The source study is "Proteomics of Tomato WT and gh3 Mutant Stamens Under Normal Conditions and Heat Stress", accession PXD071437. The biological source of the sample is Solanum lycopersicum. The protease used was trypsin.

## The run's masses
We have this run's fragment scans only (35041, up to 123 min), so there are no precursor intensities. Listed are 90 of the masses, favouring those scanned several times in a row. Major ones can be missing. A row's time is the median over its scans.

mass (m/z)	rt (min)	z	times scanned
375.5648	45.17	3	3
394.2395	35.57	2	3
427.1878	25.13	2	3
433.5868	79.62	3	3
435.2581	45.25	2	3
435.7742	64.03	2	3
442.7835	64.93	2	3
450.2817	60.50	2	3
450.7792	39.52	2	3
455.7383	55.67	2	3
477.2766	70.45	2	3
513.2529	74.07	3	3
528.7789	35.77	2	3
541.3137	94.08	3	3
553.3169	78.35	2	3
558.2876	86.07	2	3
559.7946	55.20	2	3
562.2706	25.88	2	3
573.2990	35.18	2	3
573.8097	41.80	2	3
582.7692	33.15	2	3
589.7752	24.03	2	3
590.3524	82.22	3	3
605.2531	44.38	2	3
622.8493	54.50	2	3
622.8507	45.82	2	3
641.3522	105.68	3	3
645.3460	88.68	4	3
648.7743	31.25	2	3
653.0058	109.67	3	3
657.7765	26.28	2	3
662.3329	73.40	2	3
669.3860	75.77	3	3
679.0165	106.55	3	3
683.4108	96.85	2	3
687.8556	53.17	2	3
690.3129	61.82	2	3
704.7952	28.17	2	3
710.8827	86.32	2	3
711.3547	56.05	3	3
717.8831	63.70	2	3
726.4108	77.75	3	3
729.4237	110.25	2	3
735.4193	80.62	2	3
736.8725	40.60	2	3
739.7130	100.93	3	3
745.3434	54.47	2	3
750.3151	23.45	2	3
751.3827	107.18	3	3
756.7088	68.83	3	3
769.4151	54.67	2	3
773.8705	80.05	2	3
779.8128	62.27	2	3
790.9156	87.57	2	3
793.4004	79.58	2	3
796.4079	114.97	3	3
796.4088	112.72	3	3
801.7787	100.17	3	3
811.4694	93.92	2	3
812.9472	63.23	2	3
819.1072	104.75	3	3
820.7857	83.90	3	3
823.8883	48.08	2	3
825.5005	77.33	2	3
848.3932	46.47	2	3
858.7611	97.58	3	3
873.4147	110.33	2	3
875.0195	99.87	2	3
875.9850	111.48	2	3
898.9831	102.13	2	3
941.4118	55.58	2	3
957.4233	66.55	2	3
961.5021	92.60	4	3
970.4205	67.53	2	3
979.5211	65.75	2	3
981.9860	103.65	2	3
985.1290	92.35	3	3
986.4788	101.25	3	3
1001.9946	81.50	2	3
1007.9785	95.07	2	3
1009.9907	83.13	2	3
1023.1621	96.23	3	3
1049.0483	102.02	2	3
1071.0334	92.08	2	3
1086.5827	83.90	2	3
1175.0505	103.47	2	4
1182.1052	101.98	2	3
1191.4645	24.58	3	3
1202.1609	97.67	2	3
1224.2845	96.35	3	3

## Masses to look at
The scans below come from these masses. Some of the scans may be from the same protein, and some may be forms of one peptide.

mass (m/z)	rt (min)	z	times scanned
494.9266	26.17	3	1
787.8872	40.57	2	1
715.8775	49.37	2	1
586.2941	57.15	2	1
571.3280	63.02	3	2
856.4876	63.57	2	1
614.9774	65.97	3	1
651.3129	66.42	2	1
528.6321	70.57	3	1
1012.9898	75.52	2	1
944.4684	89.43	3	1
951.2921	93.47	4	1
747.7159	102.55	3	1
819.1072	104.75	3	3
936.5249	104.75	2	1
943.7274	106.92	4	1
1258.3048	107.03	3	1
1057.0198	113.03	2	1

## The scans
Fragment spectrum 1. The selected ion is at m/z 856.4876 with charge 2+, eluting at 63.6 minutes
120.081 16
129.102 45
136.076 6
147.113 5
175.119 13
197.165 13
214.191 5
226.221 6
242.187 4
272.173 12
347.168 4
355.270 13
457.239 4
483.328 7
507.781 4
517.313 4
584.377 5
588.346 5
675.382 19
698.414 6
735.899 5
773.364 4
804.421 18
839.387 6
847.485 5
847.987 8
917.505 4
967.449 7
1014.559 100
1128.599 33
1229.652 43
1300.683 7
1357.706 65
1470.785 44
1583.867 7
Match: KIIGATNPLESAAGTIR
Chance of being right: 99%
From: Nucleoside diphosphate kinase (P47921)
Interpreted peaks: 175.119 is y1, 214.191 is a2, 242.187 is b2, 355.270 is b3, 483.328 is b5, 507.781 is y10++, 517.313 is y5, 584.377 is b6, 588.346 is y6, 675.382 is y7, 698.414 is b7, 735.899 is y15++, 804.421 is y8, 847.485 is precursor-H2O++, 847.987 is precursor-H2O++ 13C, 917.505 is y9, 1014.559 is y10, 1128.599 is y11, 1229.652 is y12, 1300.683 is y13, 1357.706 is y14, 1470.785 is y15, 1583.867 is y16

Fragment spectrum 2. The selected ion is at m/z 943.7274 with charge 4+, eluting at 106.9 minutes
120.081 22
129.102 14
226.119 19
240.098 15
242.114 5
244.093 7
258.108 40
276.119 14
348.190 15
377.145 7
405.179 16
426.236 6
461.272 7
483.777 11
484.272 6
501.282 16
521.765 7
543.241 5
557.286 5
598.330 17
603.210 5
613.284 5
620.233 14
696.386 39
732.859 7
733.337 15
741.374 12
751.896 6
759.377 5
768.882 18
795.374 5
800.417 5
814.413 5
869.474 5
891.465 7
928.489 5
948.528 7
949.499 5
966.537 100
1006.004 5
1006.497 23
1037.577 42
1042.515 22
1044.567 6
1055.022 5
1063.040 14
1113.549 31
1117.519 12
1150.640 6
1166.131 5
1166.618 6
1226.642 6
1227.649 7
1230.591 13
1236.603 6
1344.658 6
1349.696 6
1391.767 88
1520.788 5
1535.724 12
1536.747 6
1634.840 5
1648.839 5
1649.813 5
Match: SSTFPQFKPSEIDAILNDFNEPGSLAPTGLHLGGSK
Chance of being right: 99%
From: Profilin (LOC101261989, A0A3Q7JRU9)
Interpreted peaks: 120.081 is imm F, 129.102 is y1-H2O, 226.119 is internal PQ, 242.114 is internal PGS, 244.093 is internal NE, 258.108 is b3-H2O, 276.119 is b3, 348.190 is y4, 377.145 is internal NDF, 405.179 is b4-H2O, 426.236 is y9-H2O++, 461.272 is y5, 483.777 is y10++, 501.282 is internal PQFK, 598.330 is y6, 613.284 is internal PSEIDA, 696.386 is y15++, 732.859 is b13++, 751.896 is y16-H2O++, 759.377 is b14-H2O++, 795.374 is b7, 869.474 is y9, 891.465 is y18++, 948.528 is y10-H2O, 949.499 is y10-NH3, 966.537 is y10, 1006.004 is y20++, 1037.577 is y11, 1150.640 is y12, 1230.591 is b22-H2O++, 1236.603 is b11, 1349.696 is b12, 1391.767 is y15, 1520.788 is y16, 1535.724 is b14, 1634.840 is y17, 1648.839 is b15

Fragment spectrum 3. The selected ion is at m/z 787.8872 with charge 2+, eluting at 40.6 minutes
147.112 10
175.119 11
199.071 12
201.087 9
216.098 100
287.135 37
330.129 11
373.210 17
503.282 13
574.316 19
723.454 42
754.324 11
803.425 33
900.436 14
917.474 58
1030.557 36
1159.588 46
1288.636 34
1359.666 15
Match: TNAEELNTQANEIK
Chance of being right: 99%
From: folate gamma-glutamyl hydrolase (A0A3Q7IAQ5)
Interpreted peaks: 147.112 is y1, 199.071 is b2-NH3, 201.087 is internal AE, 216.098 is b2, 287.135 is b3, 330.129 is internal AEE, 503.282 is y4, 574.316 is y5, 754.324 is b7-H2O, 803.425 is y7, 900.436 is y8-NH3, 917.474 is y8, 1030.557 is y9, 1159.588 is y10, 1288.636 is y11, 1359.666 is y12

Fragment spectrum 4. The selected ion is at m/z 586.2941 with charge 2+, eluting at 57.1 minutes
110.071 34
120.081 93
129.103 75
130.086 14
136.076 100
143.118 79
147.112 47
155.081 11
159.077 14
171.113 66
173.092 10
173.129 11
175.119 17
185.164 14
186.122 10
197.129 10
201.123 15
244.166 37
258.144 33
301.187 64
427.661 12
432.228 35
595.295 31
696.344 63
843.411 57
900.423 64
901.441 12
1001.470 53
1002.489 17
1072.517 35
Match: VATGFTYMGPK
Chance of being right: 99%
From: Ribosome biogenesis protein BOP1 homolog (A0A3Q7ERJ1)
Interpreted peaks: 120.081 is imm F, 129.103 is y1-H2O, 130.086 is y1-NH3, 136.076 is imm Y, 143.118 is a2, 147.112 is y1, 155.081 is internal GP, 159.077 is internal TG, 171.113 is b2, 173.092 is internal AT, 244.166 is y2, 301.187 is y3, 432.228 is y4, 595.295 is y5, 696.344 is y6, 843.411 is y7, 900.423 is y8, 1001.470 is y9, 1072.517 is y10

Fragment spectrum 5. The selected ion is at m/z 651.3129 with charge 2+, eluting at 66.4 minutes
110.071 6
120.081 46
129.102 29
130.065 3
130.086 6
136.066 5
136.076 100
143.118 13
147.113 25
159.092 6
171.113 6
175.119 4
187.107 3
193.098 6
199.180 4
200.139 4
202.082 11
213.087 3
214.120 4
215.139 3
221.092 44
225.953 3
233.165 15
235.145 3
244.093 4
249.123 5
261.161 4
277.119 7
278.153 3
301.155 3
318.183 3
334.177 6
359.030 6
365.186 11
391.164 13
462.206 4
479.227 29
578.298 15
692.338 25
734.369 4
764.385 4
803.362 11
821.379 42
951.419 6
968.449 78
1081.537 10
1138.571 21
Match: YGIFENVNSMK
Chance of being right: 99%
From: Ribosome biogenesis protein BOP1 homolog (A0A3Q7ERJ1)
Interpreted peaks: 120.081 is imm F, 129.102 is y1-H2O, 130.086 is y1-NH3, 136.076 is imm Y, 143.118 is internal GI-CO, 147.113 is y1, 171.113 is internal GI, 193.098 is a2, 202.082 is internal NS, 214.120 is internal NV, 221.092 is b2, 233.165 is internal IF-CO, 244.093 is internal EN, 249.123 is internal FE-CO, 261.161 is internal IF, 277.119 is internal FE, 278.153 is y2, 318.183 is internal GIF, 334.177 is b3, 365.186 is y3, 391.164 is internal FEN, 462.206 is y4-NH3, 479.227 is y4, 578.298 is y5, 692.338 is y6, 803.362 is y7-H2O, 821.379 is y7, 951.419 is y8-NH3, 968.449 is y8, 1081.537 is y9

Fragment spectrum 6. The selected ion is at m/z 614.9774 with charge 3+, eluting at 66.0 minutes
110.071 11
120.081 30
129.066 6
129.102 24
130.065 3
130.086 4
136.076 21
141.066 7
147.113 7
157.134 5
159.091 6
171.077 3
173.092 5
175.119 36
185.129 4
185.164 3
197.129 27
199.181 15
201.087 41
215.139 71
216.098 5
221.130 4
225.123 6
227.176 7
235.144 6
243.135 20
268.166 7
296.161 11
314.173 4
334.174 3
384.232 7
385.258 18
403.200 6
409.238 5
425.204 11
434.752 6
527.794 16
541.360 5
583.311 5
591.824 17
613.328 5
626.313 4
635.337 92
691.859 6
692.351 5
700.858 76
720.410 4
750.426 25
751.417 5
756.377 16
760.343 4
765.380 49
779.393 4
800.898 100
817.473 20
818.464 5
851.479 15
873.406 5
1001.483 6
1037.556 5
Match: ELAEMSQWTPERPLR
Chance of being right: 99%
From: Ribosome biogenesis protein BOP1 homolog (A0A3Q7ERJ1)
Interpreted peaks: 157.134 is internal LA-CO, 159.091 is imm W, 173.092 is internal AE-CO, 175.119 is y1, 185.129 is internal LA, 201.087 is internal AE, 215.139 is a2, 216.098 is internal SQ, 225.123 is b2-H2O, 243.135 is b2, 296.161 is b3-H2O, 314.173 is b3, 384.232 is y6++, 385.258 is y3, 425.204 is b4-H2O, 434.752 is y7++, 527.794 is y8++, 541.360 is y4, 583.311 is y9-NH3++, 591.824 is y9++, 635.337 is y10++, 691.859 is y11-H2O++, 692.351 is y11-NH3++, 700.858 is y11++, 750.426 is y6-NH3, 756.377 is y12-H2O++, 765.380 is y12++, 800.898 is y13++, 851.479 is y7-NH3, 1037.556 is y8-NH3

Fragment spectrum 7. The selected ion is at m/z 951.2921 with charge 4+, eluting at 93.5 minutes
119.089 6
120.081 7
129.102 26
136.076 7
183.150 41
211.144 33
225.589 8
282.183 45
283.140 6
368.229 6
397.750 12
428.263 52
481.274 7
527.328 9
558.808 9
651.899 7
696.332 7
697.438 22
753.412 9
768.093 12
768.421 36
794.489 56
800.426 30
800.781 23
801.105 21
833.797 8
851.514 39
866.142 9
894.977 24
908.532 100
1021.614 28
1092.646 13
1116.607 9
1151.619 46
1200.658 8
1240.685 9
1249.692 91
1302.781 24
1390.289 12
Match: none found

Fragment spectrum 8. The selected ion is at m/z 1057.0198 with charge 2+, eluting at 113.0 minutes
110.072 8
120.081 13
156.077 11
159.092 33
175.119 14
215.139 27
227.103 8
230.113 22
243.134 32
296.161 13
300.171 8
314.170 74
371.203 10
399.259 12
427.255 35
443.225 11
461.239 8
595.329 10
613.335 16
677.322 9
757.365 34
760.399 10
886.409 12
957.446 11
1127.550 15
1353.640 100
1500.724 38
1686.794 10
Match: EIALWFPEGIAEWQSSLH
Chance of being right: 99%
From: Nucleoside diphosphate kinase (P47921)
Interpreted peaks: 110.072 is imm H, 120.081 is imm F, 156.077 is y1, 159.092 is imm W, 215.139 is a2, 227.103 is internal PE, 243.134 is b2, 296.161 is b3-H2O, 300.171 is internal LW, 314.170 is b3, 399.259 is a4, 427.255 is b4, 443.225 is y4, 595.329 is b5-H2O, 613.335 is b5, 677.322 is y12++, 757.365 is y6, 760.399 is b6, 886.409 is y7, 957.446 is y8, 1127.550 is y10, 1353.640 is y12, 1500.724 is y13, 1686.794 is y14

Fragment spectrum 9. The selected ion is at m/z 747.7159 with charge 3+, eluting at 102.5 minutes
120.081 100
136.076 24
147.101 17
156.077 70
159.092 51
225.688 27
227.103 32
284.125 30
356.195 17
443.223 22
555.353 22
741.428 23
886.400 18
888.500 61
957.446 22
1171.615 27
Relative to scan 8, the neutral mass is about 128.10 Da heavier. Recurring here: scan 8's y1, y4, y7 and y8. Moved by the same mass: that scan's b4 to 555.353 (b5 here), b5 to 741.428 (b6 here), b6 to 888.500 (b7 here).
Match: KEIALWFPEGIAEWQSSLH
Chance of being right: 99%
From: Nucleoside diphosphate kinase (P47921)
Interpreted peaks: 120.081 is imm F, 156.077 is y1, 159.092 is imm W, 227.103 is internal PE, 284.125 is internal PEG, 356.195 is y3, 443.223 is y4, 555.353 is b5, 741.428 is b6, 886.400 is y7, 888.500 is b7, 957.446 is y8, 1171.615 is b10

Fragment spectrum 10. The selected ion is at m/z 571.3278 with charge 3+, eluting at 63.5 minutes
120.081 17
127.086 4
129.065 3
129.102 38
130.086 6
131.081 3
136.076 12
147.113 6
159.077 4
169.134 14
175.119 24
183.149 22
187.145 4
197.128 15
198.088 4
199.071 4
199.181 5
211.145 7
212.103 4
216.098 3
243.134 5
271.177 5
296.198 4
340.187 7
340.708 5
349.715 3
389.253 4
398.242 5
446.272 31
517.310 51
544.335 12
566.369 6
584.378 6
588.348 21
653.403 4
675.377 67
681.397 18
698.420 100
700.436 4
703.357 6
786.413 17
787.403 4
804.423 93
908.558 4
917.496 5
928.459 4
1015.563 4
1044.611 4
The same neutral mass as scan 1, at another charge and at about the same time. The peaks in common include that scan's b6, b7, y1, y5, y6, y7 and y8.
Match: KIIGATNPLESAAGTIR
Chance of being right: 99%
From: Nucleoside diphosphate kinase (P47921)
Interpreted peaks: 129.065 is internal GA, 131.081 is internal SA-CO, 159.077 is internal SA, 169.134 is b3-H2O++, 175.119 is y1, 183.149 is internal PL-CO, 198.088 is internal TN-H2O, 211.145 is internal PL, 212.103 is internal NP, 216.098 is internal TN, 243.134 is internal LE, 271.177 is y2-NH3, 340.187 is internal PLE, 340.708 is b7-H2O++, 349.715 is b7++, 389.253 is y3, 398.242 is b8++, 446.272 is y4, 517.310 is y5, 566.369 is b6-H2O, 584.378 is b6, 588.348 is y6, 675.377 is y7, 681.397 is b7-NH3, 698.420 is b7, 786.413 is y8-H2O, 787.403 is y8-NH3, 804.423 is y8, 908.558 is b9

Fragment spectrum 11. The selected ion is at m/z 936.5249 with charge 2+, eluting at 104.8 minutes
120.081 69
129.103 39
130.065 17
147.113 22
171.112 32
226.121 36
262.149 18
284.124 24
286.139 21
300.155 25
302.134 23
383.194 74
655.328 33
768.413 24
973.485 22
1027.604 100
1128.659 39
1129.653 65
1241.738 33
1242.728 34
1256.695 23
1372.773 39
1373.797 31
Match: VAETVMLTPDSLELLIK
Chance of being right: 90%
From: folate gamma-glutamyl hydrolase (A0A3Q7IAQ5)
Interpreted peaks: 129.103 is y1-H2O, 147.113 is y1, 171.112 is b2, 284.124 is internal AET-H2O, 300.155 is b3, 302.134 is internal AET, 383.194 is b4-H2O, 655.328 is internal PDSLEL, 1027.604 is y9, 1128.659 is y10, 1241.738 is y11, 1372.773 is y12

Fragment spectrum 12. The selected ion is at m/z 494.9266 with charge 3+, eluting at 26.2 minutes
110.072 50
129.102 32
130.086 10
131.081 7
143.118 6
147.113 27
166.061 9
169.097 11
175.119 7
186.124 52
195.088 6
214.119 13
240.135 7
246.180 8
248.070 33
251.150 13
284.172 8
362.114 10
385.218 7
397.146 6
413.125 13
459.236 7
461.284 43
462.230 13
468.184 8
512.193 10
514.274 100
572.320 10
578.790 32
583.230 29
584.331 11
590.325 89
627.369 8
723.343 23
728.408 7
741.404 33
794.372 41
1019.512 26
Match: NVIHGSDAVESARK
Chance of being right: 99%
From: Nucleoside diphosphate kinase (P47921)
Interpreted peaks: 110.072 is imm H, 129.102 is y1-H2O, 130.086 is y1-NH3, 147.113 is y1, 186.124 is a2, 195.088 is internal HG, 214.119 is b2, 251.150 is internal IH, 397.146 is internal HGSD, 461.284 is y4, 572.320 is y5-H2O, 578.790 is y11++, 590.325 is y5, 723.343 is b7, 794.372 is b8, 1019.512 is y10

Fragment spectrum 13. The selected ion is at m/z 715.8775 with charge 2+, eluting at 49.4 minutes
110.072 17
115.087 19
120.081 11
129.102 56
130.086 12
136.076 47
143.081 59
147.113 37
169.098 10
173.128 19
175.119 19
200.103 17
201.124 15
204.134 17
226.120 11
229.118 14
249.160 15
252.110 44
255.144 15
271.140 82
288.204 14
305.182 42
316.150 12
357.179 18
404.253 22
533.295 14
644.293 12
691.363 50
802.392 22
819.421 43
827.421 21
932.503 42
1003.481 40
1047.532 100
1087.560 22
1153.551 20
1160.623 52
Match: AAQIDIQSAEVTGK
Chance of being right: 99%
From: folate gamma-glutamyl hydrolase (A0A3Q7IAQ5)
Interpreted peaks: 115.087 is a2, 129.102 is y1-H2O, 130.086 is y1-NH3, 143.081 is b2, 147.113 is y1, 173.128 is internal VT-CO, 200.103 is internal AQ, 201.124 is internal VT, 204.134 is y2, 229.118 is internal ID, 271.140 is b3, 305.182 is y3, 357.179 is internal QID, 404.253 is y4, 533.295 is y5, 691.363 is y7, 802.392 is y8-NH3, 819.421 is y8, 827.421 is b8, 932.503 is y9, 1047.532 is y10, 1160.623 is y11

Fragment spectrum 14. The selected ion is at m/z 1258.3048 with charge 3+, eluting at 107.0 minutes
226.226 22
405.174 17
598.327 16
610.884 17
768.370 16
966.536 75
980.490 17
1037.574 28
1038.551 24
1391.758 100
Match: SSTFPQFKPSEIDAILNDFNEPGSLAPTGLHLGGSK as its M+1 isotope
Chance of being right: 55%
From: Profilin (LOC101261989, A0A3Q7JRU9), if the peptide is right
Interpreted peaks: 405.174 is b4-H2O, 598.327 is y6, 768.370 is b14++, 966.536 is y10, 1037.574 is y11, 1391.758 is y15

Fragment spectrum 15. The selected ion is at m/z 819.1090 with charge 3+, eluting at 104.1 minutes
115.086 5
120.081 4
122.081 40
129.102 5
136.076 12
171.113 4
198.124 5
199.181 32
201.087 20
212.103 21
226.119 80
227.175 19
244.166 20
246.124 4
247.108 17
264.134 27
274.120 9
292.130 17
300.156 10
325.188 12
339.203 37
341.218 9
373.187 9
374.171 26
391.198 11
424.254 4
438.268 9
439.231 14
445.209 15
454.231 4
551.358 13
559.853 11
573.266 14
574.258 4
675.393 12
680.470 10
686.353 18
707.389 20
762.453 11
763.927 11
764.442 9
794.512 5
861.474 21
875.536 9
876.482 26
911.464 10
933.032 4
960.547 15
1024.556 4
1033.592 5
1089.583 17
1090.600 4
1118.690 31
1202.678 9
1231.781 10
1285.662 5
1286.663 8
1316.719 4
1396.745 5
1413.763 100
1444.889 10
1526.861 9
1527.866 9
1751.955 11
Match: QYVAEIPQIPNLEVWFQRPK
Chance of being right: 99%
From: Ribosome biogenesis protein BOP1 homolog (A0A3Q7ERJ1)
Interpreted peaks: 120.081 is imm F, 129.102 is y1-H2O, 136.076 is imm Y, 171.113 is internal VA, 198.124 is internal PQ-CO, 201.087 is internal AE, 212.103 is internal PN, 226.119 is internal PQ, 244.166 is y2, 264.134 is a2, 274.120 is b2-H2O, 292.130 is b2, 300.156 is internal VAE, 325.188 is internal IPN, 339.203 is internal IPQ, 373.187 is b3-H2O, 374.171 is b3-NH3, 391.198 is b3, 445.209 is b4-NH3, 454.231 is internal PNLE, 573.266 is b5-H2O, 574.258 is b5-NH3, 675.393 is y5, 686.353 is b6-H2O, 707.389 is y11++, 763.927 is y12++, 861.474 is y6, 876.482 is y14++, 911.464 is b8-H2O, 933.032 is y15++, 960.547 is y7, 1024.556 is b9-H2O, 1089.583 is y8, 1202.678 is y9, 1316.719 is y10, 1396.745 is y11-NH3, 1413.763 is y11, 1526.861 is y12, 1527.866 is y12 13C, 1751.955 is y14

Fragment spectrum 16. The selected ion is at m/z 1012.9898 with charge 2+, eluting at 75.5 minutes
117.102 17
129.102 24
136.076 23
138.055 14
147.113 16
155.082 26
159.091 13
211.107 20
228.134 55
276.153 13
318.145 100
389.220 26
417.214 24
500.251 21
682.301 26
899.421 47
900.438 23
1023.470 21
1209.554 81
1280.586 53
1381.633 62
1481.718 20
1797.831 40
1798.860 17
Match: VQPGYVTAWNNLGDAYEK
Chance of being right: 90%
From: Uncharacterized protein (LOC101263865, A0A3Q7IT19)
Interpreted peaks: 129.102 is y1-H2O, 136.076 is imm Y, 147.113 is y1, 155.082 is internal PG, 159.091 is imm W, 211.107 is b2-NH3, 228.134 is b2, 276.153 is y2, 318.145 is internal PGY, 417.214 is internal PGYV, 682.301 is y6, 899.421 is y16++, 1023.470 is y9, 1209.554 is y10, 1280.586 is y11, 1381.633 is y12, 1797.831 is y16

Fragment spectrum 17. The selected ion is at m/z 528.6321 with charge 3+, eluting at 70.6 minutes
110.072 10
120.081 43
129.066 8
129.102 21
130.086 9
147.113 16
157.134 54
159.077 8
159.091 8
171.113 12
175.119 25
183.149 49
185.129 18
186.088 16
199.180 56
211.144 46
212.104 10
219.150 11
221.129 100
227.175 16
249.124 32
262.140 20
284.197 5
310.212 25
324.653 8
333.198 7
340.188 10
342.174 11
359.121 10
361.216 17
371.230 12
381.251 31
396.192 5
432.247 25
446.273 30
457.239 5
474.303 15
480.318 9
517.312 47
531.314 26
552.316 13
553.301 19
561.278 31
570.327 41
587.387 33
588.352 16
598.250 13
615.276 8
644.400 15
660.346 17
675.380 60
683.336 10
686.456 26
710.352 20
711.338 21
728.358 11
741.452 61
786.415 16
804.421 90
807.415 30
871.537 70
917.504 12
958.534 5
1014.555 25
Compared with scan 1, this peptide measures about 128.09 Da lighter. Recurring here: scan 1's y1, y5, y6, y7, y8, y9 and y10. Moved by the same mass: scan 1's b7 to 570.327 (b6 here).
Match: IIGATNPLESAAGTIR
Chance of being right: 99%
From: Nucleoside diphosphate kinase (P47921)
Interpreted peaks: 175.119 is y1, 199.180 is a2, 227.175 is b2, 284.197 is b3, 340.188 is internal PLE, 446.273 is y4, 517.312 is y5, 552.316 is b6-H2O, 553.301 is b6-NH3, 570.327 is b6, 588.352 is y6, 675.380 is y7, 786.415 is y8-H2O, 804.421 is y8, 917.504 is y9, 1014.555 is y10

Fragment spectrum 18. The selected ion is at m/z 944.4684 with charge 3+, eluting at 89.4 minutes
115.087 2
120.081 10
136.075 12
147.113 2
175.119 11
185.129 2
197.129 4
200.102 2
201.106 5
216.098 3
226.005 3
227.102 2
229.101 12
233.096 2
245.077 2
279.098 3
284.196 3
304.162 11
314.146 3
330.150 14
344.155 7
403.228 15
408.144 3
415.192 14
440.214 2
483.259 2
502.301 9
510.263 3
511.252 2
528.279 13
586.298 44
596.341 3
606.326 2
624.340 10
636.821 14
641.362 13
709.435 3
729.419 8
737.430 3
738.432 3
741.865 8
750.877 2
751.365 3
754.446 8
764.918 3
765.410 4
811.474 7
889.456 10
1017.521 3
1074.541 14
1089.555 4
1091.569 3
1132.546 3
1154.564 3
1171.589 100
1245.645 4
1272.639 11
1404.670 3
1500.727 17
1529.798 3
Match: TNQALLIGIYDEPMTPGQC(cam)NLVVER
Chance of being right: 90%
From: Profilin (LOC101261989, A0A3Q7JRU9)
Interpreted peaks: 136.075 is imm Y, 175.119 is y1, 185.129 is internal AL, 200.102 is internal QA, 201.106 is internal PM-CO, 216.098 is b2, 227.102 is internal EP, 229.101 is internal PM, 233.096 is internal MT, 245.077 is internal DE, 279.098 is internal YD, 284.196 is internal LIG, 304.162 is y2, 314.146 is internal NQA, 330.150 is internal PMT, 344.155 is b3, 403.228 is y3, 415.192 is b4, 502.301 is y4, 510.263 is b5-H2O, 511.252 is b5-NH3, 528.279 is b5, 586.298 is y10++, 624.340 is b6-NH3, 636.821 is y11++, 641.362 is b6, 729.419 is y6, 741.865 is y13-H2O++, 750.877 is y13++, 754.446 is b7, 811.474 is b8, 889.456 is y7, 1017.521 is y8, 1074.541 is y9, 1154.564 is y10-NH3, 1171.589 is y10, 1272.639 is y11, 1500.727 is y13

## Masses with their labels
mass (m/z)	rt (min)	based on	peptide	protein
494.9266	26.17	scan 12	NVIHGSDAVESARK	Nucleoside diphosphate kinase (P47921)
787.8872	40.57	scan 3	TNAEELNTQANEIK	folate gamma-glutamyl hydrolase (A0A3Q7IAQ5)
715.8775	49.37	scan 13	AAQIDIQSAEVTGK	folate gamma-glutamyl hydrolase (A0A3Q7IAQ5)
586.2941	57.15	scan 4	VATGFTYMGPK	Ribosome biogenesis protein BOP1 homolog (A0A3Q7ERJ1)
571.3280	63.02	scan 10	KIIGATNPLESAAGTIR	Nucleoside diphosphate kinase (P47921)
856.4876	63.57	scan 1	KIIGATNPLESAAGTIR	Nucleoside diphosphate kinase (P47921)
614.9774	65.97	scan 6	ELAEMSQWTPERPLR	Ribosome biogenesis protein BOP1 homolog (A0A3Q7ERJ1)
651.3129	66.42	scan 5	YGIFENVNSMK	Ribosome biogenesis protein BOP1 homolog (A0A3Q7ERJ1)
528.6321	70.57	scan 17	IIGATNPLESAAGTIR	Nucleoside diphosphate kinase (P47921)
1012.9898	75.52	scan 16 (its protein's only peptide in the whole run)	VQPGYVTAWNNLGDAYEK	Uncharacterized protein (A0A3Q7IT19) (rests on one peptide)
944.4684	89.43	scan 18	TNQALLIGIYDEPMTPGQC(cam)NLVVER	Profilin (A0A3Q7JRU9)
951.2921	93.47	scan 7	unknown	-
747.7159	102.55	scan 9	KEIALWFPEGIAEWQSSLH	Nucleoside diphosphate kinase (P47921)
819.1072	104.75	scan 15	QYVAEIPQIPNLEVWFQRPK	Ribosome biogenesis protein BOP1 homolog (A0A3Q7ERJ1)
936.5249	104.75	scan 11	VAETVMLTPDSLELLIK	folate gamma-glutamyl hydrolase (A0A3Q7IAQ5)
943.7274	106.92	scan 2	SSTFPQFKPSEIDAILNDFNEPGSLAPTGLHLGGSK	Profilin (A0A3Q7JRU9)
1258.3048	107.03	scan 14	SSTFPQFKPSEIDAILNDFNEPGSLAPTGLHLGGSK as its M+1 isotope (uncertain)	Profilin (A0A3Q7JRU9), if the peptide is right
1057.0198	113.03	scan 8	EIALWFPEGIAEWQSSLH	Nucleoside diphosphate kinase (P47921)

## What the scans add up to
- Scans 1, 8, 9, 10, 12 and 17: 5 peptides of Nucleoside diphosphate kinase (P47921). These scans cover residues 82-98 and 108-139 of its 144 residues.
- Scans 2 and 18: 2 peptides of Profilin (LOC101261989, A0A3Q7JRU9). These scans cover residues 36-71 and 97-121 of its 131 residues. Scan 14 may belong here too.
- Scans 3, 11 and 13: 3 peptides of folate gamma-glutamyl hydrolase (A0A3Q7IAQ5). These scans cover residues 30-43, 173-186 and 400-416 of its 745 residues.
- Scans 4, 5, 6 and 15: 4 peptides of Ribosome biogenesis protein BOP1 homolog (A0A3Q7ERJ1). These scans cover residues 93-112 and 164-200 of its 1056 residues.